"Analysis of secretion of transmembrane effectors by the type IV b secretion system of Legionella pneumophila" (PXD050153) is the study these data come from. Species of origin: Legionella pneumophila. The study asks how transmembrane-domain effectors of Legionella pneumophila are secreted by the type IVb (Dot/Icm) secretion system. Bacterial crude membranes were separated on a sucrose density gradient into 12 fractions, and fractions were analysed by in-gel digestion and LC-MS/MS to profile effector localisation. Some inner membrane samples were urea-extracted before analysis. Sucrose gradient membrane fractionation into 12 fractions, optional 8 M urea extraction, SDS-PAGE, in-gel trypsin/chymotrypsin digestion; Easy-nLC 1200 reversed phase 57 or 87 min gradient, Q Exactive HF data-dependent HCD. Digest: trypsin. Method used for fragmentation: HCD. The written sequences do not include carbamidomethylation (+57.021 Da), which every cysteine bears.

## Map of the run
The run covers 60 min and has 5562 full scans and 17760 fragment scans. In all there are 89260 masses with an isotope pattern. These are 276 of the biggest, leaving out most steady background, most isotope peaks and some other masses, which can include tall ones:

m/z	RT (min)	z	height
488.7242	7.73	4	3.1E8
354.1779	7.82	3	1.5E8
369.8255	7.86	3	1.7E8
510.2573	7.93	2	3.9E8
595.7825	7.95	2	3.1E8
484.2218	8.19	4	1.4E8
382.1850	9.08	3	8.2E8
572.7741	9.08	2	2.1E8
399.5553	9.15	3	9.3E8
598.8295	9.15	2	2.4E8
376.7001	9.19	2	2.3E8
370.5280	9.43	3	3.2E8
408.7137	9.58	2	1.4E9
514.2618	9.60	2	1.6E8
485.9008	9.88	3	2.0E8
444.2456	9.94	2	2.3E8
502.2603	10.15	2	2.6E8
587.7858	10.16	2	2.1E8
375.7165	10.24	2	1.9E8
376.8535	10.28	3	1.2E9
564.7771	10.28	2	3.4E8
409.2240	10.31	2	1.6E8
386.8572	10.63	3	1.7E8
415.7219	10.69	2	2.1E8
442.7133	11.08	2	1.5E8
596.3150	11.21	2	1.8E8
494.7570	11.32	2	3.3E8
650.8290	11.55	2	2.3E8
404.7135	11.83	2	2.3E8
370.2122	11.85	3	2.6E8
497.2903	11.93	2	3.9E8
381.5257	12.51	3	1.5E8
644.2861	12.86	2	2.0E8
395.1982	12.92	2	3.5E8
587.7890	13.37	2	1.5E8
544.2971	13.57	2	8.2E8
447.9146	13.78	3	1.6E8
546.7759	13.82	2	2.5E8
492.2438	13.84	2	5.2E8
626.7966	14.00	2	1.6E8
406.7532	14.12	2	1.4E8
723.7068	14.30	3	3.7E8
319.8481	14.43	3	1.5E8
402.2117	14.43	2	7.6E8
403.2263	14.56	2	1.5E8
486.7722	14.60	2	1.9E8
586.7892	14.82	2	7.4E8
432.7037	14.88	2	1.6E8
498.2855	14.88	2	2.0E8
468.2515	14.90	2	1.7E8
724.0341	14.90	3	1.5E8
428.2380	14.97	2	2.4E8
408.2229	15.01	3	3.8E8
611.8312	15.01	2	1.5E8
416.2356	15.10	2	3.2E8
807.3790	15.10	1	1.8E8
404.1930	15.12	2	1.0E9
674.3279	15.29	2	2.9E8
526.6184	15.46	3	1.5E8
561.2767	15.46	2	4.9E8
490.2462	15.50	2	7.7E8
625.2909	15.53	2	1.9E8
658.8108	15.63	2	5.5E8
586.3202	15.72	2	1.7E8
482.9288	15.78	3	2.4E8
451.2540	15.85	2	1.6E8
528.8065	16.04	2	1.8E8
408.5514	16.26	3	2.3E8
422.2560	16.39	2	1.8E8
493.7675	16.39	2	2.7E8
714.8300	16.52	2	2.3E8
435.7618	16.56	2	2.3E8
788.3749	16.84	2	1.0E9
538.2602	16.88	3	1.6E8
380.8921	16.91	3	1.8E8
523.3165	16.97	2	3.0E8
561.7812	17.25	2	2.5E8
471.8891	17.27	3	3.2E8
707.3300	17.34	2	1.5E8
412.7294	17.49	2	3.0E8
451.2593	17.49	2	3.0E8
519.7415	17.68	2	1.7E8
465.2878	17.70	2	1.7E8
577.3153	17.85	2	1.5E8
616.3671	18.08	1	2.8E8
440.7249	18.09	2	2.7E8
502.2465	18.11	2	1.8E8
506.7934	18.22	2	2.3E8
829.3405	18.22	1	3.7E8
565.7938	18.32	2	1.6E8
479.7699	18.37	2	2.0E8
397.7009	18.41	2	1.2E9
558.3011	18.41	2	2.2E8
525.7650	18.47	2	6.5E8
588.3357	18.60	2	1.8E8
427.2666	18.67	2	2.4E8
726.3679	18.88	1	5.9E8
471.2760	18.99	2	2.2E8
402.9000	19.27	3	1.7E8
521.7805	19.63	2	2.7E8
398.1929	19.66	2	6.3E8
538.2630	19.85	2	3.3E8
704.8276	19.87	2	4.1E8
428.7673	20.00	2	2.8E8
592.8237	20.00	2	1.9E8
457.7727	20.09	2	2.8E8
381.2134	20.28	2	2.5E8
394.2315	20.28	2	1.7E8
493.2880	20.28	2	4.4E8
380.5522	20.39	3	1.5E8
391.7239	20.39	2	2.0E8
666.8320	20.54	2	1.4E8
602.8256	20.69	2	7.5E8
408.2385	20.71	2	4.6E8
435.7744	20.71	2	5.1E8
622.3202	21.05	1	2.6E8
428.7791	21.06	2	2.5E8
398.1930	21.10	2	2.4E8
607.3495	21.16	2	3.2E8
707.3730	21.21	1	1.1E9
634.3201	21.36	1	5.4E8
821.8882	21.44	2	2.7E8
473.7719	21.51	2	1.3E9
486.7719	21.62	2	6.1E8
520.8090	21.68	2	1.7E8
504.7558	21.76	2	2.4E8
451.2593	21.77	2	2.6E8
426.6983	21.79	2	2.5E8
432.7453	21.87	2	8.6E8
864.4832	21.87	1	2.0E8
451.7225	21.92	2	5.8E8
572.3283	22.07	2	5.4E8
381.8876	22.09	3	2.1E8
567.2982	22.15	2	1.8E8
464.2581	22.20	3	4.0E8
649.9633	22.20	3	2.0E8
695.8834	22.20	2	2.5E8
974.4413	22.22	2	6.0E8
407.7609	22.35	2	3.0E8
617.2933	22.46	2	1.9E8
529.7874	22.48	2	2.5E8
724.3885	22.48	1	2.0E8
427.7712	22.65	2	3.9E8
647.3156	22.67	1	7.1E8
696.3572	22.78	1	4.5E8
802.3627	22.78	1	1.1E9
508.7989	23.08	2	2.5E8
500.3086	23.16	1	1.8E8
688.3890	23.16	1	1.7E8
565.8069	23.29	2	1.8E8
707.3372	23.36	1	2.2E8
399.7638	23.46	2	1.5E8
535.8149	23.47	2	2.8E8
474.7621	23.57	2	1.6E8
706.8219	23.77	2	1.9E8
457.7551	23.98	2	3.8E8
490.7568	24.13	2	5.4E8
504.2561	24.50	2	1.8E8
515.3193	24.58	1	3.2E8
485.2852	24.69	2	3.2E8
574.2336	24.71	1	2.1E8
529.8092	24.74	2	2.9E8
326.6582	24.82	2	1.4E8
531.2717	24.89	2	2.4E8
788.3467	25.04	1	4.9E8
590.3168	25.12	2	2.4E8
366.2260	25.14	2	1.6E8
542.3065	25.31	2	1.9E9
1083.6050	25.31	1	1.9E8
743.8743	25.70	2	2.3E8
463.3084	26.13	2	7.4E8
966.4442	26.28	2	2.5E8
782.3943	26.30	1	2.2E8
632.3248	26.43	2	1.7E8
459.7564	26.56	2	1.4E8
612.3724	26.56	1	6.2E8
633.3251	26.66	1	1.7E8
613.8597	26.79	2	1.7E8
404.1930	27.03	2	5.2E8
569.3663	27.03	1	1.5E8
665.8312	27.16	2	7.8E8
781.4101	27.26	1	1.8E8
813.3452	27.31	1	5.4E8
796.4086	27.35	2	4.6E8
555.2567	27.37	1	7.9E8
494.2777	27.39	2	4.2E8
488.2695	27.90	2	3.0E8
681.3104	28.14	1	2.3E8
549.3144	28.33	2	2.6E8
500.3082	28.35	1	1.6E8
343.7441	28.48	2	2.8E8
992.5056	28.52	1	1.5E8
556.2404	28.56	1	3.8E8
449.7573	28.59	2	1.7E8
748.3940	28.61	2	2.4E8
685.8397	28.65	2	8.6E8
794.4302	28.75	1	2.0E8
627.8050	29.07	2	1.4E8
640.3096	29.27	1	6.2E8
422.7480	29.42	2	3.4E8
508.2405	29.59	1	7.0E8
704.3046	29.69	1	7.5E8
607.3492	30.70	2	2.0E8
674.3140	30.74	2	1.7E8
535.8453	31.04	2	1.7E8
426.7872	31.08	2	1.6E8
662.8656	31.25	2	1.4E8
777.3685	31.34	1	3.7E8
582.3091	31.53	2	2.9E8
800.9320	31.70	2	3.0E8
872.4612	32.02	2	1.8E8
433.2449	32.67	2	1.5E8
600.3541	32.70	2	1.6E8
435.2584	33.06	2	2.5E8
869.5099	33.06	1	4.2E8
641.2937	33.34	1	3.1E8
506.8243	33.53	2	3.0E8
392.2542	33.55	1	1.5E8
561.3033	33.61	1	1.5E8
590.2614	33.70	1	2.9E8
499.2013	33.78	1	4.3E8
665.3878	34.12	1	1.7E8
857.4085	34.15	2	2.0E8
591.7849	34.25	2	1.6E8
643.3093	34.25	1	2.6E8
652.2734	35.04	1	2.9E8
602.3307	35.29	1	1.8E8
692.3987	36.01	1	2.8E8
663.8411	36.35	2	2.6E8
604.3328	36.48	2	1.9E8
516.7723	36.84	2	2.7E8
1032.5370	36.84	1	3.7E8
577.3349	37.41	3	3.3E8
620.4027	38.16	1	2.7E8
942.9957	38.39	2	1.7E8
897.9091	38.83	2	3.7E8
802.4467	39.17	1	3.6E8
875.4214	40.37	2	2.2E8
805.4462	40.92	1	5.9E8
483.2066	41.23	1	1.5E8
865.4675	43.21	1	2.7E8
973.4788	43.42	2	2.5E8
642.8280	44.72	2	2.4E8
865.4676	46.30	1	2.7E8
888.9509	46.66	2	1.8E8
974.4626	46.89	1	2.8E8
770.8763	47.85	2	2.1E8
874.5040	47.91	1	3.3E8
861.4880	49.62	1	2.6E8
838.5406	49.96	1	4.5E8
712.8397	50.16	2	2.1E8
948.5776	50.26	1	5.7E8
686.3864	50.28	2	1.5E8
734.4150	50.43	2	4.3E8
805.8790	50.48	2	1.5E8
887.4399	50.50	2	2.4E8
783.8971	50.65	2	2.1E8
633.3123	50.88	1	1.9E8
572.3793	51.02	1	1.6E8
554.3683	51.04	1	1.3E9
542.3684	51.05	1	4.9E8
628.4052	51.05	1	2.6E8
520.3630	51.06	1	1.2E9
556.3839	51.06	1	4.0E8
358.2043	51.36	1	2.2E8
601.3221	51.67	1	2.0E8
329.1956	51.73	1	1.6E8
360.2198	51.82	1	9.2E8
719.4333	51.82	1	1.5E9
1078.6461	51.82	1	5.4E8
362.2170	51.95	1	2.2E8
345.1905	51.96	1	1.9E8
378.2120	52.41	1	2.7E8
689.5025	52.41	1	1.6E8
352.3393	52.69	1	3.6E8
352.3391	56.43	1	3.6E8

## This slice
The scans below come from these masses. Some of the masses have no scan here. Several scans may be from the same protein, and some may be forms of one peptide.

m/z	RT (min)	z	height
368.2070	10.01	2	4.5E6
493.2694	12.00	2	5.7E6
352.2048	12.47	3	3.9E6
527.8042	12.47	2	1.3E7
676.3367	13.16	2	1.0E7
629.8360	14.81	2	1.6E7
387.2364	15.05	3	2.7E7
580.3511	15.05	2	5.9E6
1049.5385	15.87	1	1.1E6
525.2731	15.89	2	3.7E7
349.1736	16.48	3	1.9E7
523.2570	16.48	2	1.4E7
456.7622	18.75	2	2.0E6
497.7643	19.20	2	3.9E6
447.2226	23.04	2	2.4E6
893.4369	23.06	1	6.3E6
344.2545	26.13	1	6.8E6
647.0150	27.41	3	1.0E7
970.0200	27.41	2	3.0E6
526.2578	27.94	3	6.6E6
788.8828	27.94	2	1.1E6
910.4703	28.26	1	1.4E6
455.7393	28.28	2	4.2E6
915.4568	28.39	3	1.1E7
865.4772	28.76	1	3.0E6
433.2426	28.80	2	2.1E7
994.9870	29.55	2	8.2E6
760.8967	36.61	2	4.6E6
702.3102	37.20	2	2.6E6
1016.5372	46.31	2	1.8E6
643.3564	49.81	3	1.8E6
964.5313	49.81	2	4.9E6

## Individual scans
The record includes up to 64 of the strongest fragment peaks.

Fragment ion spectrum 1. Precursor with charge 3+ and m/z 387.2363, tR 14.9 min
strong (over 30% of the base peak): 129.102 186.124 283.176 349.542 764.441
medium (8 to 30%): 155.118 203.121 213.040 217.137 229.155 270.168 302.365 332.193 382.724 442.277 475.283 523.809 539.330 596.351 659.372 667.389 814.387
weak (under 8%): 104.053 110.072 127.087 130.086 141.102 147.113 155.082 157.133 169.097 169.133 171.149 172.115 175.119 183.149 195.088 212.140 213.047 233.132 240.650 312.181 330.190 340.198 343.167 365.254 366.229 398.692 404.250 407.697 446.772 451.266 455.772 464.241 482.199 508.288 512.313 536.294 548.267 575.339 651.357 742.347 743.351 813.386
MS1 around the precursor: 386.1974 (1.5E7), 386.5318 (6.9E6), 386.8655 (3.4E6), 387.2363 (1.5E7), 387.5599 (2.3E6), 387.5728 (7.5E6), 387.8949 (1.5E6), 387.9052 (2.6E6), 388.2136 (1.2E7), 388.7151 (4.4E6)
Call: LPGKPAGPGRPL
P(correct): 0.99
From: D-alanyl-D-alanine carboxypeptidase (dacB, A0A128MI71)
Marked peaks: 183.15 is a2 | 229.16 is y2 | 270.17 is y5(2+) | 283.18 is PGK internal | 349.54 is y11(3+) | 382.72 is y8(2+) | 442.28 is y4 | 446.77 is y9(2+) | 451.27 is PGKPA internal | 475.28 is y10(2+) | 508.29 is PGKPAG internal | 523.81 is y11(2+) | 536.29 is PAGPGR internal | 539.33 is y5 | 596.35 is y6 | 667.39 is y7 | 764.44 is y8

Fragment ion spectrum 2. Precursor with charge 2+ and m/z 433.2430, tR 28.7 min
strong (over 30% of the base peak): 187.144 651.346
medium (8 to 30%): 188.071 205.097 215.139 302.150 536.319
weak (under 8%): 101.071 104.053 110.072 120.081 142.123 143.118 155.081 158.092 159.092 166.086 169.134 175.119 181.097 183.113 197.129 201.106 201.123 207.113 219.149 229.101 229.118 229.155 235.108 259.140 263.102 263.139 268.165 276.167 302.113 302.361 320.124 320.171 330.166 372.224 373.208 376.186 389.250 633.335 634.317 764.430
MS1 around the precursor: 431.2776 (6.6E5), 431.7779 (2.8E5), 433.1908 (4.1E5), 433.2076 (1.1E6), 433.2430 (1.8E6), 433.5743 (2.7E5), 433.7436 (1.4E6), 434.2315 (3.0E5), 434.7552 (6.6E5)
Call: TIDFLTR
P(correct): 0.99
From: Penicillin-binding protein 1A (JBJ86_05290, A0AAN5T091)
Marked peaks: 120.08 is Imm-F | 158.09 is y1-NH3 | 175.12 is y1 | 187.14 is a2 | 197.13 is b2-H2O | 201.12 is ID-CO internal | 215.14 is b2 | 229.12 is ID internal | 235.11 is DF-CO internal | 259.14 is y2-NH3 | 263.10 is DF internal | 276.17 is y2 | 330.17 is b3 | 372.22 is y3-NH3 | 376.19 is IDF internal | 389.25 is y3 | 536.32 is y4 | 633.34 is y5-H2O | 634.32 is y5-NH3 | 651.35 is y5 | 764.43 is y6

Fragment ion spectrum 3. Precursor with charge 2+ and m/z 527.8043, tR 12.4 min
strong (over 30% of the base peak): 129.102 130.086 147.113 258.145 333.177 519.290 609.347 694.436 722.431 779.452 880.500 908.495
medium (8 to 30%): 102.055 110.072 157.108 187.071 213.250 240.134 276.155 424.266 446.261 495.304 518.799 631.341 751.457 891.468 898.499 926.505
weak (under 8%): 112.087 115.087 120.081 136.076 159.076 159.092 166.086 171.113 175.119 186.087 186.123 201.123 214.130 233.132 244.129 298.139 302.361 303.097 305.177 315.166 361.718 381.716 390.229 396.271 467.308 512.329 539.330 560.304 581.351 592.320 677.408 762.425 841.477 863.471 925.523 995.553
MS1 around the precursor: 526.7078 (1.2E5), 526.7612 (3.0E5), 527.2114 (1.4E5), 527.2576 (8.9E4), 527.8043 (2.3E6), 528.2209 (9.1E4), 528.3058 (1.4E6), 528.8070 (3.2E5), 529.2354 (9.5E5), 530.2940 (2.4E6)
Call: RGPIANIGEK
P(correct): 0.99
From: Penicillin-binding protein 1A (JBJ86_05290, A0AAN5T091)
Marked peaks: 102.06 is Imm-E | 112.09 is Imm-R-NH3 | 129.10 is y1-H2O | 130.09 is y1-NH3 | 147.11 is y1 | 159.08 is GE-CO internal | 171.11 is IG internal | 186.09 is AN internal | 187.07 is GE internal | 214.13 is b2 | 258.15 is y2-H2O | 276.16 is y2 | 305.18 is b6(2+) | 315.17 is y3-H2O | 333.18 is y3 | 361.72 is b7(2+) | 381.72 is b8-NH3(2+) | 390.23 is b8(2+) | 396.27 is a4 | 424.27 is b4 | 446.26 is y4 | 467.31 is a5 | 495.30 is b5 | 518.80 is precursor-H2O(2+) | 519.29 is precursor-NH3(2+) | 560.30 is y5 | 581.35 is a6 | 592.32 is b6-NH3 | 609.35 is b6 | 631.34 is y6 | 694.44 is a7 | 722.43 is b7 | 751.46 is a8 | 762.43 is b8-NH3 | 779.45 is b8 | 841.48 is y8 | 880.50 is a9 | 891.47 is b9-NH3 | 898.50 is y9 | 908.50 is b9

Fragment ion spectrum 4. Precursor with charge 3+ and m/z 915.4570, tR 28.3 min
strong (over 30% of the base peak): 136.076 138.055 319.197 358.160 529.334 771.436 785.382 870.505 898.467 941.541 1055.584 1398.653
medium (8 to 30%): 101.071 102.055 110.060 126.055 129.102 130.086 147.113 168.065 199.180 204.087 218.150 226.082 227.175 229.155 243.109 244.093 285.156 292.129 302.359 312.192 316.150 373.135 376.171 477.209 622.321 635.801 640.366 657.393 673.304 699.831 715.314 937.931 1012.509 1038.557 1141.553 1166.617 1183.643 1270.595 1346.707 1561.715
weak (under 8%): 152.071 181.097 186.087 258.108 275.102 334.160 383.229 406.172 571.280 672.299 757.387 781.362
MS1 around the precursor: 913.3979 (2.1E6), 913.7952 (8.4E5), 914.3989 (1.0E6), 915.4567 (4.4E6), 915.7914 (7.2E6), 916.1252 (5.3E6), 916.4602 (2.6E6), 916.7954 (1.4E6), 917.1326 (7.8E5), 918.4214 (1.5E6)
Call: LLEEHYINEEQYQNAVNQPITAK
P(correct): 0.99
From: Penicillin-binding protein 1A (JBJ86_05290, A0AAN5T091)
Marked peaks: 101.07 is Imm-Q | 102.06 is Imm-E | 129.10 is y1-H2O | 130.09 is y1-NH3 | 136.08 is Imm-Y | 147.11 is y1 | 186.09 is NA internal | 199.18 is a2 | 218.15 is y2 | 226.08 is NE-H2O internal | 227.18 is b2 | 243.11 is QN internal | 244.09 is NE internal | 258.11 is EQ internal | 285.16 is NAV internal | 292.13 is QY internal | 312.19 is PIT internal | 319.20 is y3 | 373.14 is NEE internal | 383.23 is PITA internal | 406.17 is YQN internal | 477.21 is YQNA internal | 529.33 is y5 | 571.28 is b9(2+) | 622.32 is b5 | 635.80 is b10(2+) | 640.37 is y6-NH3 | 657.39 is y6 | 699.83 is b11(2+) | 757.39 is a6 | 771.44 is y7 | 781.36 is b12(2+) | 785.38 is b6 | 870.51 is y8 | 898.47 is b7 | 937.93 is b15(2+) | 941.54 is y9 | 1012.51 is b8 | 1038.56 is y10-NH3 | 1055.58 is y10 | 1141.55 is b9 | 1166.62 is y11-NH3 | 1183.64 is y11 | 1270.60 is b10 | 1346.71 is y12 | 1398.65 is b11 | 1561.72 is b12

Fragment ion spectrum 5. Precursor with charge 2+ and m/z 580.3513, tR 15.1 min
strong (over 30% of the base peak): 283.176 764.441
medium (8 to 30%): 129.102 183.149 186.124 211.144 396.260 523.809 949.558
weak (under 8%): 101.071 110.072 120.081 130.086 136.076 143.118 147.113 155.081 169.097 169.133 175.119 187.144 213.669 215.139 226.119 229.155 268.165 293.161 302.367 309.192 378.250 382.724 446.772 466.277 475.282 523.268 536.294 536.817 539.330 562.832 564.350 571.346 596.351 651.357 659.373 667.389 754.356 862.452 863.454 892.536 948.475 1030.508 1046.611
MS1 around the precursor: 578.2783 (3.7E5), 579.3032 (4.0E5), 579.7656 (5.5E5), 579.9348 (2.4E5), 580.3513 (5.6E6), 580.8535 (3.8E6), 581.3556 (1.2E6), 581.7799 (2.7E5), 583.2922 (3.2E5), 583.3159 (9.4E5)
The same neutral mass as scan 1, at another charge and at about the same time. Recurring here: that scan's y5, y6, y7, y8, y8(2+), y9(2+), y10(2+) and y11(2+).
Call: LPGKPAGPGRPL
P(correct): 0.99
From: D-alanyl-D-alanine carboxypeptidase (dacB, A0A128MI71)
Marked peaks: 155.08 is PG internal | 169.10 is PA internal | 183.15 is a2 | 186.12 is GK internal | 211.14 is b2 | 226.12 is PAG internal | 229.16 is y2 | 268.17 is b3 | 283.18 is PGK internal | 378.25 is b4-H2O | 382.72 is y8(2+) | 396.26 is b4 | 446.77 is y9(2+) | 466.28 is b10(2+) | 475.28 is y10(2+) | 523.81 is y11(2+) | 536.29 is PAGPGR internal | 539.33 is y5 | 564.35 is b6 | 571.35 is precursor-H2O(2+) | 596.35 is y6 | 667.39 is y7 | 764.44 is y8 | 892.54 is y9 | 949.56 is y10 | 1046.61 is y11

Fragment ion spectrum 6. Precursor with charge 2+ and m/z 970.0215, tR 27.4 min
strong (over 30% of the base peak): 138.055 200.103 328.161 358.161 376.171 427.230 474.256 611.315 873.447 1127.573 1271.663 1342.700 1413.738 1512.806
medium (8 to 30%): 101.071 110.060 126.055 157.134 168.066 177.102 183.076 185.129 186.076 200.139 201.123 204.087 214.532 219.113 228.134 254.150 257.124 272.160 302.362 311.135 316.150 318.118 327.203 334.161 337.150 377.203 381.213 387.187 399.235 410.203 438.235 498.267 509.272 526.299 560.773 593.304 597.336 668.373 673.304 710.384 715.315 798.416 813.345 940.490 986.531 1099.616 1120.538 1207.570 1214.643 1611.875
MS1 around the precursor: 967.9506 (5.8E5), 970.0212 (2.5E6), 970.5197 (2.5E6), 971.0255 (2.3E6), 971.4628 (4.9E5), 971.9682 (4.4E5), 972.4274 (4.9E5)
Call: AQQVVAAGDIIYVHPTEK
P(correct): 0.99
From: Penicillin-binding protein 1A (JBJ86_05290, A0AAN5T091)
Marked peaks: 101.07 is Imm-Q | 183.08 is b2-NH3 | 200.10 is b2 | 200.14 is QV-CO internal | 228.13 is QV internal | 257.12 is QQ internal | 311.14 is b3-NH3 | 327.20 is QVV internal | 328.16 is b3 | 377.20 is y3 | 399.24 is a4 | 410.20 is b4-NH3 | 427.23 is b4 | 474.26 is y4 | 509.27 is b5-NH3 | 526.30 is b5 | 593.30 is y5-H2O | 597.34 is b6 | 611.32 is y5 | 668.37 is b7 | 710.38 is y6 | 873.45 is y7 | 986.53 is y8 | 1099.62 is y9 | 1214.64 is y10 | 1271.66 is y11 | 1342.70 is y12 | 1413.74 is y13 | 1512.81 is y14 | 1611.88 is y15

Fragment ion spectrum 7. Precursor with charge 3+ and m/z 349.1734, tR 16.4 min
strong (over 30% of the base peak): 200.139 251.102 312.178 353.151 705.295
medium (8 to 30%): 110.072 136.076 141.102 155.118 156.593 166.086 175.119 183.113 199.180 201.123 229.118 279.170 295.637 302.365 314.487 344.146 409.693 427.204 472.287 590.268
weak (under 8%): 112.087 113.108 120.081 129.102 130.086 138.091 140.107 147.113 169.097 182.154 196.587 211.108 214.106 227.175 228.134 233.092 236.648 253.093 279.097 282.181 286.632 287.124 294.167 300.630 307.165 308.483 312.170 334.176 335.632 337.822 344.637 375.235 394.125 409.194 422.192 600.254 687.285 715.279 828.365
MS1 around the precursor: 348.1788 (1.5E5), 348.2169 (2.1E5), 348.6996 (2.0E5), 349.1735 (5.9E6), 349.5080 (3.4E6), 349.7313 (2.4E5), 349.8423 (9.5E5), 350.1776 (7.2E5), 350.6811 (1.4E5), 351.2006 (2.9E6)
Call: NLIDYDHR
P(correct): 0.99
From: Penicillin-binding protein 1A (JBJ86_05290, A0AAN5T091)
Marked peaks: 110.07 is Imm-H | 112.09 is Imm-R-NH3 | 136.08 is Imm-Y | 156.59 is y2(2+) | 175.12 is y1 | 199.18 is LI-CO internal | 200.14 is a2 | 201.12 is ID-CO internal | 211.11 is b2-NH3 | 214.11 is y3(2+) | 227.18 is LI internal | 228.13 is b2 | 229.12 is ID internal | 251.10 is DY-CO internal | 253.09 is DH internal | 279.10 is DY internal | 286.63 is y4-H2O(2+) | 287.12 is y4-NH3(2+) | 294.17 is y2-H2O | 295.64 is y4(2+) | 312.18 is y2 | 344.15 is y5-H2O(2+) | 344.64 is y5-NH3(2+) | 353.15 is y5(2+) | 394.13 is DYD internal | 409.19 is y3-H2O | 409.69 is y6(2+) | 427.20 is y3 | 590.27 is y4 | 687.29 is y5-H2O | 705.30 is y5

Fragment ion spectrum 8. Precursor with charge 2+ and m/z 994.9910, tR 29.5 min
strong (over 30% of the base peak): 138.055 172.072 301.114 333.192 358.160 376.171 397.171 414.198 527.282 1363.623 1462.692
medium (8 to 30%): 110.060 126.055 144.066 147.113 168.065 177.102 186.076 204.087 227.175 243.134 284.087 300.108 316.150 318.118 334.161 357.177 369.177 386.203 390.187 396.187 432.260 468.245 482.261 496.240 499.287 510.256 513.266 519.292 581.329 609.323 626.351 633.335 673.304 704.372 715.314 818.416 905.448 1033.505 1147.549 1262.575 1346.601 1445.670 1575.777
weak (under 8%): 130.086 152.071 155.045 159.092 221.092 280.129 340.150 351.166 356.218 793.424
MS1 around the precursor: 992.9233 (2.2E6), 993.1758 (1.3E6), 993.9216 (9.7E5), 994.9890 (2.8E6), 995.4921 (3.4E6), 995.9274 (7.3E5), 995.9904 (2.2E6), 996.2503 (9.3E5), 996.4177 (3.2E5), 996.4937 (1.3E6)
Call: GNELIVTDNQSNANSVWK
P(correct): 0.99
From: D-alanyl-D-alanine carboxypeptidase (dacB, A0A128MI71)
Marked peaks: 130.09 is y1-NH3 | 147.11 is y1 | 155.05 is b2-NH3 | 159.09 is Imm-W | 172.07 is b2 | 227.18 is LI internal | 243.13 is EL internal | 284.09 is b3-NH3 | 301.11 is b3 | 316.15 is VTD internal | 333.19 is y2 | 356.22 is ELI internal | 357.18 is NEL internal | 386.20 is a4 | 396.19 is b4-H2O | 397.17 is b4-NH3 | 414.20 is b4 | 432.26 is y3 | 499.29 is a5 | 510.26 is b5-NH3 | 519.29 is y4 | 527.28 is b5 | 609.32 is b6-NH3 | 626.35 is b6 | 633.34 is y5 | 673.30 is y12-H2O(2+) | 704.37 is y6 | 818.42 is y7 | 905.45 is y8 | 1033.51 is y9 | 1147.55 is y10 | 1262.58 is y11 | 1346.60 is y12-NH3 | 1363.62 is y12 | 1445.67 is y13-NH3 | 1462.69 is y13 | 1575.78 is y14

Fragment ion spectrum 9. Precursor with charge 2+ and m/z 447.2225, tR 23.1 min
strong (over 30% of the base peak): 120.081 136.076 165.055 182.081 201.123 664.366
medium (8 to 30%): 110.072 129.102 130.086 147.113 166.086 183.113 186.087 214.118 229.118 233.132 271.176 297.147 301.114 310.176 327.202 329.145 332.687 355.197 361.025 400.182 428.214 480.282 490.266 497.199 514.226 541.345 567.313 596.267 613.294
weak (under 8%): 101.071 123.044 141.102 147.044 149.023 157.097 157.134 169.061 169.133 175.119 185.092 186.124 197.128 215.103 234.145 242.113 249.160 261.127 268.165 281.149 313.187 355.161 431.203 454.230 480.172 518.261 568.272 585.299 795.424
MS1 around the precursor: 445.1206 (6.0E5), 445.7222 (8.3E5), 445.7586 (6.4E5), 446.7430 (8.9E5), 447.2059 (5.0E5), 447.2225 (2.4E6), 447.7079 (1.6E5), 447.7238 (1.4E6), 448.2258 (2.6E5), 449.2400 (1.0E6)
Call: GQDVNVVY
P(correct): 0.99
From: D-alanyl-D-alanine carboxypeptidase (dacB, A0A128MI71)
Marked peaks: 101.07 is Imm-Q | 136.08 is Imm-Y | 169.06 is b2-NH3 | 182.08 is y1 | 186.09 is b2 | 281.15 is y2 | 301.11 is b3 | 313.19 is VNV internal | 329.15 is DVN internal | 400.18 is b4 | 428.21 is DVNV internal | 497.20 is b5-NH3 | 514.23 is b5 | 585.30 is a6 | 596.27 is b6-NH3 | 613.29 is b6

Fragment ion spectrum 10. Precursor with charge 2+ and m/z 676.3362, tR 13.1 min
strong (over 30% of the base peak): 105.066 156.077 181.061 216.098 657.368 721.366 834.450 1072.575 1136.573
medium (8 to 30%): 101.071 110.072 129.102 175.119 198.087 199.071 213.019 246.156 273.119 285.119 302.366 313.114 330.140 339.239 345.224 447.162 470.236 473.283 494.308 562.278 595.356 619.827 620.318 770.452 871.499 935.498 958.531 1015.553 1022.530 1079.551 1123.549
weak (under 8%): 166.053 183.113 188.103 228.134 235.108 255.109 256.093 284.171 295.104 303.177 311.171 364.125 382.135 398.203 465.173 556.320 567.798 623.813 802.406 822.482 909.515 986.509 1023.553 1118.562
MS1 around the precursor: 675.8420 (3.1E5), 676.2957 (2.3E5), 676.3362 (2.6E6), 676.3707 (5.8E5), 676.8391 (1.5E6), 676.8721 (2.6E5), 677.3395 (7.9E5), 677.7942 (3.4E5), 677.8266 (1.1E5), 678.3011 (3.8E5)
Call: SQGGSTITM[Oxidation]QVAR
P(correct): 0.99
From: Penicillin-binding protein 1A (JBJ86_05290, A0AAN5T091)
Marked peaks: 101.07 is Imm-Q | 175.12 is y1 | 188.10 is a2 | 198.09 is b2-H2O | 199.07 is b2-NH3 | 216.10 is b2 | 228.13 is QV internal | 246.16 is y2 | 255.11 is b3-H2O | 256.09 is b3-NH3 | 273.12 is b3 | 313.11 is b4-NH3 | 330.14 is b4 | 345.22 is y3 | 473.28 is y4 | 556.32 is y5-CH4SO | 620.32 is y5 | 623.81 is y12-H2O(2+) | 657.37 is y6-CH4SO | 721.37 is y6 | 770.45 is y7-CH4SO | 834.45 is y7 | 871.50 is y8-CH4SO | 935.50 is y8 | 958.53 is y9-CH4SO | 1015.55 is y10-CH4SO | 1022.53 is y9 | 1072.58 is y11-CH4SO | 1079.55 is y10 | 1118.56 is y11-H2O | 1136.57 is y11

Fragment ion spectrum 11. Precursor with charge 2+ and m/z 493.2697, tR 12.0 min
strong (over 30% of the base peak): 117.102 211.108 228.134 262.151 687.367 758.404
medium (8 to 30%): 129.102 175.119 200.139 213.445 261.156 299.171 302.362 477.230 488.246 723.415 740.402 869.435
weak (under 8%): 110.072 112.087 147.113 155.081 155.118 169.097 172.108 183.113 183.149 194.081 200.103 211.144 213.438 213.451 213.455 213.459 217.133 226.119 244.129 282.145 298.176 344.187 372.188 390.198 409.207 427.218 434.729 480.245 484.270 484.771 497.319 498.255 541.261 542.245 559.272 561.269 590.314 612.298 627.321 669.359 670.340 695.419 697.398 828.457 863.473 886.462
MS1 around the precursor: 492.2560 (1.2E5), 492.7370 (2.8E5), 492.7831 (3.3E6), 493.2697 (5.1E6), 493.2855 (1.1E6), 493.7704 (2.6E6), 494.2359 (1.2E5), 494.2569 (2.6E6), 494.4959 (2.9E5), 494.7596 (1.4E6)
Call: VQAPLSENK
P(correct): 0.99
From: D-alanyl-D-alanine carboxypeptidase (dacB, A0A128MI71)
Marked peaks: 129.10 is y1-H2O | 147.11 is y1 | 169.10 is AP internal | 172.11 is QA-CO internal | 183.15 is PL-CO internal | 200.10 is QA internal | 200.14 is a2 | 211.11 is b2-NH3 | 211.14 is PL internal | 228.13 is b2 | 244.13 is y2-NH3 | 261.16 is y2 | 282.15 is b3-NH3 | 298.18 is PLS internal | 299.17 is b3 | 344.19 is y6(2+) | 372.19 is y3-H2O | 390.20 is y3 | 427.22 is PLSE internal | 434.73 is y8-H2O(2+) | 477.23 is y4 | 541.26 is PLSEN internal | 590.31 is y5 | 669.36 is y6-H2O | 670.34 is y6-NH3 | 687.37 is y6 | 758.40 is y7 | 869.44 is y8-NH3 | 886.46 is y8

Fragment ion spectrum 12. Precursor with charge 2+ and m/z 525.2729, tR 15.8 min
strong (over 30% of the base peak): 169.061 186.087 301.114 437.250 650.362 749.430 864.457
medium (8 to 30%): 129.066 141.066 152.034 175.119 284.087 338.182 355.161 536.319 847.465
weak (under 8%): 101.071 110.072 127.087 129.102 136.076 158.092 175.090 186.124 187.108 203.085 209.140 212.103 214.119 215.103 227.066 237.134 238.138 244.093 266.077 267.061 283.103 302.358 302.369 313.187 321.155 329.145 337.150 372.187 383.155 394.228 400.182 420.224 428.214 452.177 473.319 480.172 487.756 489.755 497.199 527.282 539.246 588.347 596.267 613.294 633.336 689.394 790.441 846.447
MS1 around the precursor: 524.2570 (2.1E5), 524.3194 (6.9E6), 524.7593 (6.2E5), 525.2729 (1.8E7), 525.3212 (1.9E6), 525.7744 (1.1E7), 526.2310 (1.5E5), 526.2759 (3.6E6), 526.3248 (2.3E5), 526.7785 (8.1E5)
Compared with scan 9, this peptide measures about 156.10 Da heavier. Shared peaks include that scan's b2, b3, b4 and b6. Moved by the same mass: that scan's y1 to 338.18 (y2 here), y2 to 437.25 (y3 here).
Call: GQDVNVVYR
P(correct): 0.99
From: D-alanyl-D-alanine carboxypeptidase (dacB, A0A128MI71)
Marked peaks: 101.07 is Imm-Q | 136.08 is Imm-Y | 158.09 is a2 | 169.06 is b2-NH3 | 175.12 is y1 | 186.09 is b2 | 186.12 is VN-CO internal | 187.11 is DV-CO internal | 214.12 is VN internal | 215.10 is DV internal | 244.09 is QD internal | 283.10 is b3-H2O | 284.09 is b3-NH3 | 301.11 is b3 | 313.19 is VNV internal | 321.16 is y2-NH3 | 329.15 is DVN internal | 338.18 is y2 | 372.19 is a4 | 383.16 is b4-NH3 | 400.18 is b4 | 420.22 is y3-NH3 | 428.21 is DVNV internal | 437.25 is y3 | 487.76 is y8-H2O(2+) | 497.20 is b5-NH3 | 536.32 is y4 | 596.27 is b6-NH3 | 613.29 is b6 | 633.34 is y5-NH3 | 650.36 is y5 | 749.43 is y6 | 846.45 is y7-H2O | 864.46 is y7

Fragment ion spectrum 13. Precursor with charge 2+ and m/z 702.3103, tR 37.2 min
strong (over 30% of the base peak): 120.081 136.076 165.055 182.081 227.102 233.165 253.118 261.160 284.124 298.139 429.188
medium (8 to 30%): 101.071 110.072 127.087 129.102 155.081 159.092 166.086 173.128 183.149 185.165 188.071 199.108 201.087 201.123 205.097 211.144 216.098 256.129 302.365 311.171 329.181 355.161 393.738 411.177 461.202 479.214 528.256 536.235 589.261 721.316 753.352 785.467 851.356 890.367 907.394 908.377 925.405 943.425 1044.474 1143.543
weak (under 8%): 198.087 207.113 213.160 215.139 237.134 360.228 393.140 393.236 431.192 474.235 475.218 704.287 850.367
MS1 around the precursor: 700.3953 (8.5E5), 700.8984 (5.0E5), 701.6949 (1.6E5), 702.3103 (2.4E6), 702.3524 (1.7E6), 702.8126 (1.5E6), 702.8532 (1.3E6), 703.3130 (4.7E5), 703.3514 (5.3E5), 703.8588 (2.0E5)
Call: QSLYDNFGPEAY
P(correct): 0.99
From: Penicillin-binding protein 1A (JBJ86_05290, A0AAN5T091)
Marked peaks: 101.07 is a1 | 120.08 is Imm-F | 136.08 is Imm-Y | 182.08 is y1 | 198.09 is b2-H2O | 216.10 is b2 | 253.12 is y2 | 284.12 is GPE internal | 298.14 is PEA internal | 311.17 is b3-H2O | 329.18 is b3 | 355.16 is GPEA internal | 393.14 is YDN internal | 431.19 is FGPE internal | 461.20 is y4-H2O | 474.24 is b4-H2O | 475.22 is b4-NH3 | 479.21 is y4 | 536.24 is y5 | 589.26 is b5-H2O | 704.29 is b6-NH3 | 721.32 is b6 | 850.37 is b7-H2O | 851.36 is b7-NH3 | 907.39 is b8-H2O | 908.38 is b8-NH3 | 925.41 is b8

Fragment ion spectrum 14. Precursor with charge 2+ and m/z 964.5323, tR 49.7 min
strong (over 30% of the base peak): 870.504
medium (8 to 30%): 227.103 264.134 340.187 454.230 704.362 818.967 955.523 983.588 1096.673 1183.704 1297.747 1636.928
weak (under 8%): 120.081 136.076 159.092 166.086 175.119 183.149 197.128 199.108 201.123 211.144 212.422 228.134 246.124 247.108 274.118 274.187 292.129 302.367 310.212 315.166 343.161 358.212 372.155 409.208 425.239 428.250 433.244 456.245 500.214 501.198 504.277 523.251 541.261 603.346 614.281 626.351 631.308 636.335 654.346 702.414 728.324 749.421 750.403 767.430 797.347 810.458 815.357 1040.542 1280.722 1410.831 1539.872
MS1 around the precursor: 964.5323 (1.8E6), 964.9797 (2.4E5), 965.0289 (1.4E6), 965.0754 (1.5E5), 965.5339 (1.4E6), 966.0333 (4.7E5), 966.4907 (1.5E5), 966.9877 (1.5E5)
Call: QYPELNSLIPAVVTEVR
P(correct): 0.99
From: Penicillin-binding protein 1A (JBJ86_05290, A0AAN5T091)
Marked peaks: 136.08 is Imm-Y | 175.12 is y1 | 183.15 is IP-CO internal | 199.11 is PE-CO internal | 201.12 is SL internal | 211.14 is IP internal | 227.10 is PE internal | 228.13 is LN internal | 264.13 is a2 | 274.12 is b2-H2O | 274.19 is y2 | 292.13 is b2 | 315.17 is LNS internal | 340.19 is PEL internal | 372.16 is b3-NH3 | 428.25 is LNSL internal | 454.23 is PELN internal | 500.21 is b4-H2O | 501.20 is b4-NH3 | 504.28 is y4 | 541.26 is PELNS internal | 603.35 is y5 | 614.28 is b5-NH3 | 631.31 is b5 | 654.35 is PELNSL internal | 702.41 is y6 | 728.32 is b6-NH3 | 810.46 is y15-NH3(2+) | 815.36 is b7-NH3 | 818.97 is y15(2+) | 870.50 is y8 | 955.52 is precursor-H2O(2+) | 983.59 is y9 | 1040.54 is b9-H2O | 1096.67 is y10 | 1183.70 is y11 | 1280.72 is y12-NH3 | 1297.75 is y12 | 1410.83 is y13 | 1539.87 is y14 | 1636.93 is y15

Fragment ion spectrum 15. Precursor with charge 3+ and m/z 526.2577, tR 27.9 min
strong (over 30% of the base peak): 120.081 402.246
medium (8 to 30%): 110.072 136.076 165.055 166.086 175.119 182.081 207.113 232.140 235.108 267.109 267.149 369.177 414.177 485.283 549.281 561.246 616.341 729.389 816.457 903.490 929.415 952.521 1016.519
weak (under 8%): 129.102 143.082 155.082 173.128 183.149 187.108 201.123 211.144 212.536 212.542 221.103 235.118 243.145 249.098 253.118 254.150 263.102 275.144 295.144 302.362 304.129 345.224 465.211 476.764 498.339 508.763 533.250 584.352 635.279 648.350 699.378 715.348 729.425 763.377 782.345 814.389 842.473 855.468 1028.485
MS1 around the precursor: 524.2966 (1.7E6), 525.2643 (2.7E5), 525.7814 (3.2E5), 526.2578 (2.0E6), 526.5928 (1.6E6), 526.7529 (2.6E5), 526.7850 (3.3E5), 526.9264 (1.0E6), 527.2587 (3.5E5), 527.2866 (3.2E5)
Call: FFEHPGVDVM[Oxidation]GLGR
P(correct): 0.99
From: Penicillin-binding protein 1A (JBJ86_05290, A0AAN5T091)
Marked peaks: 110.07 is Imm-H | 120.08 is Imm-F | 155.08 is PG internal | 175.12 is y1 | 232.14 is y2 | 235.12 is HP internal | 243.15 is y5-CH4SO(2+) | 249.10 is EH-H2O internal | 254.15 is PGV internal | 267.11 is EH internal | 267.15 is a2 | 275.14 is y5(2+) | 295.14 is b2 | 345.22 is y3 | 369.18 is PGVD internal | 402.25 is y4 | 414.18 is FEH internal | 465.21 is b8(2+) | 476.76 is y10-CH4SO(2+) | 485.28 is y5-CH4SO | 508.76 is y10(2+) | 533.25 is a4 | 549.28 is y5 | 561.25 is b4 | 584.35 is y6-CH4SO | 648.35 is y6 | 699.38 is y7-CH4SO | 715.35 is y13(2+) | 763.38 is y7 | 814.39 is b7 | 855.47 is y9-CH4SO | 929.42 is b8 | 952.52 is y10-CH4SO | 1016.52 is y10 | 1028.49 is b9

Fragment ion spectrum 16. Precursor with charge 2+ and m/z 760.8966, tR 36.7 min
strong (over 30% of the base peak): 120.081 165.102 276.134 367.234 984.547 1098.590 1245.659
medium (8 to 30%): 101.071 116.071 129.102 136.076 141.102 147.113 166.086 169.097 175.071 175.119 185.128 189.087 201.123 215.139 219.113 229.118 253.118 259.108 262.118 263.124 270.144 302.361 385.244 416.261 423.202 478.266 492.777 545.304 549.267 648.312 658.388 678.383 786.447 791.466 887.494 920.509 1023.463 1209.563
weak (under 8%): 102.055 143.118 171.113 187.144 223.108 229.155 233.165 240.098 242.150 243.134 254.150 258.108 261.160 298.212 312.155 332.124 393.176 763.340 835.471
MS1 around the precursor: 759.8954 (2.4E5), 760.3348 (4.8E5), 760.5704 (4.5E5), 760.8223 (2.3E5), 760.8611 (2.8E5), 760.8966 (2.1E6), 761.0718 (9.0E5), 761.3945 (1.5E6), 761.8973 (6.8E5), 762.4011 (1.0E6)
Call: FQFNPTQIELQR
P(correct): 0.99
From: D-alanyl-D-alanine carboxypeptidase (dacB, A0A128MI71)
Marked peaks: 101.07 is Imm-Q | 102.06 is Imm-E | 120.08 is Imm-F | 175.12 is y1 | 215.14 is IE-CO internal | 242.15 is QI internal | 243.13 is IE internal | 259.11 is b2-NH3 | 262.12 is FN internal | 276.13 is b2 | 416.26 is y3 | 423.20 is b3 | 492.78 is y8(2+) | 545.30 is y4 | 658.39 is y5 | 786.45 is y6 | 887.49 is y7 | 984.55 is y8 | 1098.59 is y9 | 1245.66 is y10

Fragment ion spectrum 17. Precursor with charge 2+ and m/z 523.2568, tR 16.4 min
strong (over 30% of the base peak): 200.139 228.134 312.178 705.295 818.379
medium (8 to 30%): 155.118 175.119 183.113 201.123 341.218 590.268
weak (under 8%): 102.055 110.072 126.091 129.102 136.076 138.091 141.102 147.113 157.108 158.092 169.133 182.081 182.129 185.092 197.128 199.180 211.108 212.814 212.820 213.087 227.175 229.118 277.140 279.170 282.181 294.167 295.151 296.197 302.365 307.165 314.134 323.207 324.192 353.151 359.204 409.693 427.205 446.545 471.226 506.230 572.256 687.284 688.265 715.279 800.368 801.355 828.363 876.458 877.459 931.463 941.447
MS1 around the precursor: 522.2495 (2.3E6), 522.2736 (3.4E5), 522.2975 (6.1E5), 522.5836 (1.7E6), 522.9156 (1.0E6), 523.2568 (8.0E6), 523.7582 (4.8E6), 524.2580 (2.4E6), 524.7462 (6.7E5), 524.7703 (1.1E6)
Same neutral mass as scan 7, at another charge and at about the same time. Recurring here: that scan's b2, y1, y2, y3, y4, y5, y5(2+) and y6(2+).
Call: NLIDYDHR
P(correct): 0.99
From: Penicillin-binding protein 1A (JBJ86_05290, A0AAN5T091)
Marked peaks: 110.07 is Imm-H | 136.08 is Imm-Y | 157.11 is y1-H2O | 158.09 is y1-NH3 | 175.12 is y1 | 199.18 is LI-CO internal | 200.14 is a2 | 201.12 is ID-CO internal | 211.11 is b2-NH3 | 227.18 is LI internal | 228.13 is b2 | 229.12 is ID internal | 294.17 is y2-H2O | 295.15 is y2-NH3 | 312.18 is y2 | 323.21 is b3-H2O | 324.19 is b3-NH3 | 341.22 is b3 | 353.15 is y5(2+) | 409.69 is y6(2+) | 427.21 is y3 | 572.26 is y4-H2O | 590.27 is y4 | 687.28 is y5-H2O | 688.27 is y5-NH3 | 705.30 is y5 | 800.37 is y6-H2O | 801.36 is y6-NH3 | 818.38 is y6 | 931.46 is y7

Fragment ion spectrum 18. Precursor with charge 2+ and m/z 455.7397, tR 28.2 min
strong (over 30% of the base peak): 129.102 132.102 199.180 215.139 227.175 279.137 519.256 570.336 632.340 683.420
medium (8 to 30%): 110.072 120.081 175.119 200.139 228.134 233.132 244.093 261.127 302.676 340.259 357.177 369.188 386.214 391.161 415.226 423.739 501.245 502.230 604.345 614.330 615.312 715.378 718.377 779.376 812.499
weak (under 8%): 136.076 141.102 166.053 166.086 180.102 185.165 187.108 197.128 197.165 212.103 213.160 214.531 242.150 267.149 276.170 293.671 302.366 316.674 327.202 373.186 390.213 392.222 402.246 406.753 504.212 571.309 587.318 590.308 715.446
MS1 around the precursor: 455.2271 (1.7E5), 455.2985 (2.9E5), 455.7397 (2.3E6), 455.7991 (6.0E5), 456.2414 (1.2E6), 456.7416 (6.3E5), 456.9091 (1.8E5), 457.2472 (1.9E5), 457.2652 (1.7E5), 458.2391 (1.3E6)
Call: KFNEIM[Oxidation]L
P(correct): 0.99
From: Penicillin-binding protein 1A (JBJ86_05290, A0AAN5T091)
Marked peaks: 120.08 is Imm-F | 132.10 is y1 | 215.14 is y2-CH4SO | 261.13 is y2-H2O | 276.17 is b2 | 279.14 is y2 | 316.67 is b5(2+) | 357.18 is NEI internal | 373.19 is b3-NH3 | 390.21 is b3 | 391.16 is FNE internal | 392.22 is y3 | 423.74 is precursor-CH4SO(2+) | 501.25 is b4-H2O | 502.23 is b4-NH3 | 504.21 is NEIM[Oxidation] internal | 519.26 is b4 | 571.31 is y5-CH4SO | 604.35 is a5 | 614.33 is b5-H2O | 615.31 is b5-NH3 | 632.34 is b5 | 715.38 is b6-CH4SO | 718.38 is y6-CH4SO | 779.38 is b6

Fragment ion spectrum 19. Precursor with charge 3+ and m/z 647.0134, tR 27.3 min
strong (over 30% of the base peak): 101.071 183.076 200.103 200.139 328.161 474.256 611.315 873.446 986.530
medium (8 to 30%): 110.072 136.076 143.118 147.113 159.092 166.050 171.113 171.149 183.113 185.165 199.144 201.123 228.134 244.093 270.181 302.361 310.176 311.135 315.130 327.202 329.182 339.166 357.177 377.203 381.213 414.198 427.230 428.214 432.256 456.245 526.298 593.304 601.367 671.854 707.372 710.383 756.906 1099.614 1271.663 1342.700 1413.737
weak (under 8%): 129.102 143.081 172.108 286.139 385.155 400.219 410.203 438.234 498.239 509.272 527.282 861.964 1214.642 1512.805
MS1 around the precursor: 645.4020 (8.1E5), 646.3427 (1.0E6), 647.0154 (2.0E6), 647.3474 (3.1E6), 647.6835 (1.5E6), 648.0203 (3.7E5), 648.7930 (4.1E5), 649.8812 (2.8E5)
Same neutral mass as scan 6, at another charge and at about the same time. Recurring here: scan 6's y7, y8, y9, y10, y11, y12, y13 and y14.
Call: AQQVVAAGDIIYVHPTEK
P(correct): 0.99
From: Penicillin-binding protein 1A (JBJ86_05290, A0AAN5T091)
Marked peaks: 101.07 is Imm-Q | 110.07 is Imm-H | 129.10 is y1-H2O | 136.08 is Imm-Y | 143.08 is AA internal | 143.12 is VA-CO internal | 147.11 is y1 | 171.11 is VA internal | 171.15 is VV-CO internal | 172.11 is a2 | 183.08 is b2-NH3 | 199.14 is VV internal | 200.10 is b2 | 200.14 is QV-CO internal | 228.13 is QV internal | 244.09 is AGD internal | 270.18 is VVA internal | 286.14 is GDI internal | 311.14 is b3-NH3 | 315.13 is AAGD internal | 327.20 is QVV internal | 328.16 is b3 | 357.18 is AGDI internal | 377.20 is y3 | 410.20 is b4-NH3 | 427.23 is b4 | 456.25 is y4-H2O | 474.26 is y4 | 509.27 is b5-NH3 | 526.30 is b5 | 593.30 is y5-H2O | 611.32 is y5 | 671.85 is y12(2+) | 707.37 is y13(2+) | 710.38 is y6 | 756.91 is y14(2+) | 861.96 is y16-NH3(2+) | 873.45 is y7 | 986.53 is y8 | 1099.61 is y9 | 1214.64 is y10 | 1271.66 is y11 | 1342.70 is y12 | 1413.74 is y13 | 1512.81 is y14

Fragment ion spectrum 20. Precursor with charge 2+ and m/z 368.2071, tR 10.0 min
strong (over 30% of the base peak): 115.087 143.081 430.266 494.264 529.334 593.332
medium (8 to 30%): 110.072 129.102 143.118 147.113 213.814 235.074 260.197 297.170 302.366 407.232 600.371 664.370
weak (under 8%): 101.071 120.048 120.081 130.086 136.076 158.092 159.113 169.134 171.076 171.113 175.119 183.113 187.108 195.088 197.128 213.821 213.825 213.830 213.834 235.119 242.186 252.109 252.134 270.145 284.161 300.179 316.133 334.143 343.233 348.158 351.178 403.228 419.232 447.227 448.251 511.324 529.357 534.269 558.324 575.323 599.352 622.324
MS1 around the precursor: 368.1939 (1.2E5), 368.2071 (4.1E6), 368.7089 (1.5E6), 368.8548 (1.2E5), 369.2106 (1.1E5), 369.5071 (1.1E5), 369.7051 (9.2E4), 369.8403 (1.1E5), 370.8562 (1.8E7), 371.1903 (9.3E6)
Call: AAVSM[Oxidation]LK
P(correct): 0.99
From: Penicillin-binding protein 1A (JBJ86_05290, A0AAN5T091)
Marked peaks: 115.09 is a2 | 129.10 is y1-H2O | 130.09 is y1-NH3 | 143.08 is b2 | 143.12 is AV-CO internal | 147.11 is y1 | 159.11 is VS-CO internal | 171.11 is AV internal | 187.11 is VS internal | 235.07 is SM[Oxidation] internal | 242.19 is y2-H2O | 260.20 is y2 | 297.17 is y5(2+) | 316.13 is VSM[Oxidation]-H2O internal | 334.14 is VSM[Oxidation] internal | 343.23 is y3-CH4SO | 348.16 is SM[Oxidation]L internal | 407.23 is y3 | 430.27 is y4-CH4SO | 447.23 is VSM[Oxidation]L internal | 494.26 is y4 | 529.33 is y5-CH4SO | 575.32 is y5-H2O | 593.33 is y5 | 600.37 is y6-CH4SO | 664.37 is y6

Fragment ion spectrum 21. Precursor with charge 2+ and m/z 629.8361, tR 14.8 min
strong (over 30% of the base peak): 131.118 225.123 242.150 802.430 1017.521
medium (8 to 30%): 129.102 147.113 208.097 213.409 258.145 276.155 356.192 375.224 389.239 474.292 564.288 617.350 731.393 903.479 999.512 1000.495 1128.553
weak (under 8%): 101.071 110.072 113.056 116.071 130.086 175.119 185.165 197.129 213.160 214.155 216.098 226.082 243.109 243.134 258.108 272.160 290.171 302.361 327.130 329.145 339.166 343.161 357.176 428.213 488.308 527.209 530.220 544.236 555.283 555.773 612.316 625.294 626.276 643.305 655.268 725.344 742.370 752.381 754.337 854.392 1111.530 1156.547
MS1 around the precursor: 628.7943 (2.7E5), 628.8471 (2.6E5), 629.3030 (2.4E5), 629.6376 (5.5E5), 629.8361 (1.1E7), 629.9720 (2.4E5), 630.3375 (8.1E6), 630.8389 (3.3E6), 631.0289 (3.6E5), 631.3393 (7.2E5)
Call: LQNTANEVVE[Methyl]K
P(correct): 0.70
Runners-up: LQNTANE[Methyl]VVEK (0.15)
From: Penicillin-binding protein 1A (JBJ86_05290, A0AAN5T091)
Marked peaks (first sequence): 101.07 is Imm-Q | 129.10 is y1-H2O | 130.09 is y1-NH3 | 147.11 is y1 | 214.16 is a2 | 216.10 is NT internal | 225.12 is b2-NH3 | 242.15 is b2 | 243.11 is QN internal | 243.13 is VE[Methyl] internal | 272.16 is y2-H2O | 290.17 is y2 | 339.17 is b3-NH3 | 343.16 is NEV internal | 356.19 is b3 | 389.24 is y3 | 488.31 is y4 | 564.29 is y10-H2O(2+) | 617.35 is y5 | 625.29 is b6-NH3 | 731.39 is y6 | 754.34 is b7-NH3 | 802.43 is y7 | 903.48 is y8 | 999.51 is y9-H2O | 1000.50 is y9-NH3 | 1017.52 is y9 | 1128.55 is y10-NH3

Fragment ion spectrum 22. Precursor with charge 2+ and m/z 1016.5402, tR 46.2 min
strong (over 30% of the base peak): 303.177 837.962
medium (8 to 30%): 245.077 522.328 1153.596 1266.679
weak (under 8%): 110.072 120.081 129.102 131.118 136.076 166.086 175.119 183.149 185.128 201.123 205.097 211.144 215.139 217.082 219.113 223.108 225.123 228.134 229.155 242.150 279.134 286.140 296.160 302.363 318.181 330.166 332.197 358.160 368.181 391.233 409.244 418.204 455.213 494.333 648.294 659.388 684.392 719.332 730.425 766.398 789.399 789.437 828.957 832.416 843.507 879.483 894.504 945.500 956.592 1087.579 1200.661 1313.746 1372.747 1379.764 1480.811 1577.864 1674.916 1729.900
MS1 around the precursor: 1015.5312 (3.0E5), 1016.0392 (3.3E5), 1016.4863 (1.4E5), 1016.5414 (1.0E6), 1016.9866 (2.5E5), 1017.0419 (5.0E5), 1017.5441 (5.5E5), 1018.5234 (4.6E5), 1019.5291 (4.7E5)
Call: DEIPPTLIHALIATEDQR
P(correct): 0.99
From: Penicillin-binding protein 1A (JBJ86_05290, A0AAN5T091)
Marked peaks: 110.07 is Imm-H | 175.12 is y1 | 183.15 is IP-CO internal | 185.13 is AL internal | 211.14 is IP internal | 215.14 is TL internal | 217.08 is a2 | 245.08 is b2 | 296.16 is PPT internal | 303.18 is y2 | 330.17 is a3 | 358.16 is b3 | 409.24 is IPPT internal | 418.20 is y3 | 455.21 is b4 | 522.33 is PPTLI internal | 648.29 is y5 | 659.39 is PPTLIH internal | 719.33 is y6 | 766.40 is b7 | 789.44 is y14(2+) | 828.96 is y15-H2O(2+) | 832.42 is y7 | 837.96 is y15(2+) | 879.48 is b8 | 894.50 is y16(2+) | 945.50 is y8 | 1087.58 is b10 | 1153.60 is y10 | 1200.66 is b11 | 1266.68 is y11 | 1313.75 is b12 | 1379.76 is y12 | 1480.81 is y13 | 1577.86 is y14 | 1674.92 is y15 | 1729.90 is b16

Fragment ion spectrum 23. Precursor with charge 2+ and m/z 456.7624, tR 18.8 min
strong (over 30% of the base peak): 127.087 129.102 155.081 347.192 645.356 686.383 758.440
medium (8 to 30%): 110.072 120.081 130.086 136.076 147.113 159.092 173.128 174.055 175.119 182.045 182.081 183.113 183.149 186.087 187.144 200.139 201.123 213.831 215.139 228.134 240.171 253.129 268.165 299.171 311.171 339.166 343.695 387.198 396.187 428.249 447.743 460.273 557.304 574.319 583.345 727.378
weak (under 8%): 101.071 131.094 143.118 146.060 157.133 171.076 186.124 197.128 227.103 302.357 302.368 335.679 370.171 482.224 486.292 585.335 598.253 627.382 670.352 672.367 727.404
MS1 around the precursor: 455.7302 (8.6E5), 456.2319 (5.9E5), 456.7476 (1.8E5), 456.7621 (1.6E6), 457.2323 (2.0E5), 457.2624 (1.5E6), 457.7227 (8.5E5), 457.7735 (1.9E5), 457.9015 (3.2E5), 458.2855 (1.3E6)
Call: GPIANIGE[Methyl]K
P(correct): 0.90
From: Penicillin-binding protein 1A (JBJ86_05290, A0AAN5T091)
Marked peaks: 127.09 is a2 | 129.10 is y1-H2O | 130.09 is y1-NH3 | 147.11 is y1 | 155.08 is b2 | 186.09 is AN internal | 200.14 is NI-CO internal | 228.13 is NI internal | 240.17 is a3 | 268.17 is b3 | 299.17 is IAN internal | 347.19 is y3 | 428.25 is y8(2+) | 460.27 is y4 | 574.32 is y5 | 645.36 is y6 | 758.44 is y7

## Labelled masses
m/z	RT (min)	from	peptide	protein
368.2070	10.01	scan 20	AAVSM[Oxidation]LK	Penicillin-binding protein 1A (A0AAN5T091)
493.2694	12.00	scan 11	VQAPLSENK	dacB
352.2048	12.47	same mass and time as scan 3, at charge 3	RGPIANIGEK	Penicillin-binding protein 1A (A0AAN5T091)
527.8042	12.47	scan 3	RGPIANIGEK	Penicillin-binding protein 1A (A0AAN5T091)
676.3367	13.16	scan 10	SQGGSTITM[Oxidation]QVAR	Penicillin-binding protein 1A (A0AAN5T091)
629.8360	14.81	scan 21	LQNTANEVVE[Methyl]K (site uncertain)	Penicillin-binding protein 1A (A0AAN5T091)
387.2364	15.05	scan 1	LPGKPAGPGRPL	dacB
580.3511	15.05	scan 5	LPGKPAGPGRPL	dacB
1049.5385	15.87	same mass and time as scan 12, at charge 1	GQDVNVVYR	dacB
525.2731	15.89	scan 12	GQDVNVVYR	dacB
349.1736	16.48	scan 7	NLIDYDHR	Penicillin-binding protein 1A (A0AAN5T091)
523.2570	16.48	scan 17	NLIDYDHR	Penicillin-binding protein 1A (A0AAN5T091)
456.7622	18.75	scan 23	GPIANIGE[Methyl]K	Penicillin-binding protein 1A (A0AAN5T091)
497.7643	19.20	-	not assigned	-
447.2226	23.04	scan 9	GQDVNVVY	dacB
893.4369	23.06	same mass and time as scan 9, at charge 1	GQDVNVVY	dacB
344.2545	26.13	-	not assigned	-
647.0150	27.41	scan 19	AQQVVAAGDIIYVHPTEK	Penicillin-binding protein 1A (A0AAN5T091)
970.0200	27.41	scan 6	AQQVVAAGDIIYVHPTEK	Penicillin-binding protein 1A (A0AAN5T091)
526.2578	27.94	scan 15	FFEHPGVDVM[Oxidation]GLGR	Penicillin-binding protein 1A (A0AAN5T091)
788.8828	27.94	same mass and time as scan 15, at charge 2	FFEHPGVDVM[Oxidation]GLGR	Penicillin-binding protein 1A (A0AAN5T091)
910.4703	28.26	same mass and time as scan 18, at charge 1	KFNEIM[Oxidation]L	Penicillin-binding protein 1A (A0AAN5T091)
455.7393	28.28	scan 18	KFNEIM[Oxidation]L	Penicillin-binding protein 1A (A0AAN5T091)
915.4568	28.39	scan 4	LLEEHYINEEQYQNAVNQPITAK	Penicillin-binding protein 1A (A0AAN5T091)
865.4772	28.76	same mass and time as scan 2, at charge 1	TIDFLTR	Penicillin-binding protein 1A (A0AAN5T091)
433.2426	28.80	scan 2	TIDFLTR	Penicillin-binding protein 1A (A0AAN5T091)
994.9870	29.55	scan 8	GNELIVTDNQSNANSVWK	dacB
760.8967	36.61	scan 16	FQFNPTQIELQR	dacB
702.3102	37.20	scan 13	QSLYDNFGPEAY	Penicillin-binding protein 1A (A0AAN5T091)
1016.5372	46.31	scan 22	DEIPPTLIHALIATEDQR	Penicillin-binding protein 1A (A0AAN5T091)
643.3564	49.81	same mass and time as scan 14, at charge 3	QYPELNSLIPAVVTEVR	Penicillin-binding protein 1A (A0AAN5T091)
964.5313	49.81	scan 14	QYPELNSLIPAVVTEVR	Penicillin-binding protein 1A (A0AAN5T091)

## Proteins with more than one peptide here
- Scans 1, 5, 8, 9, 11, 12 and 16: 6 peptides of D-alanyl-D-alanine carboxypeptidase (dacB, A0A128MI71). These scans cover residues 448-459, 489-500, 519-545 and 578-586 of its 597 residues.
- Scans 2, 3, 4, 6, 7, 10, 13, 14, 15, 17, 18, 19, 20, 21, 22 and 23: 14 peptides of Penicillin-binding protein 1A (JBJ86_05290, A0AAN5T091). These scans cover residues 76-114, 119-131, 144-150, 233-255, 274-285, 299-317, 321-330, 344-360, 401-418 and 544-550 of its 794 residues.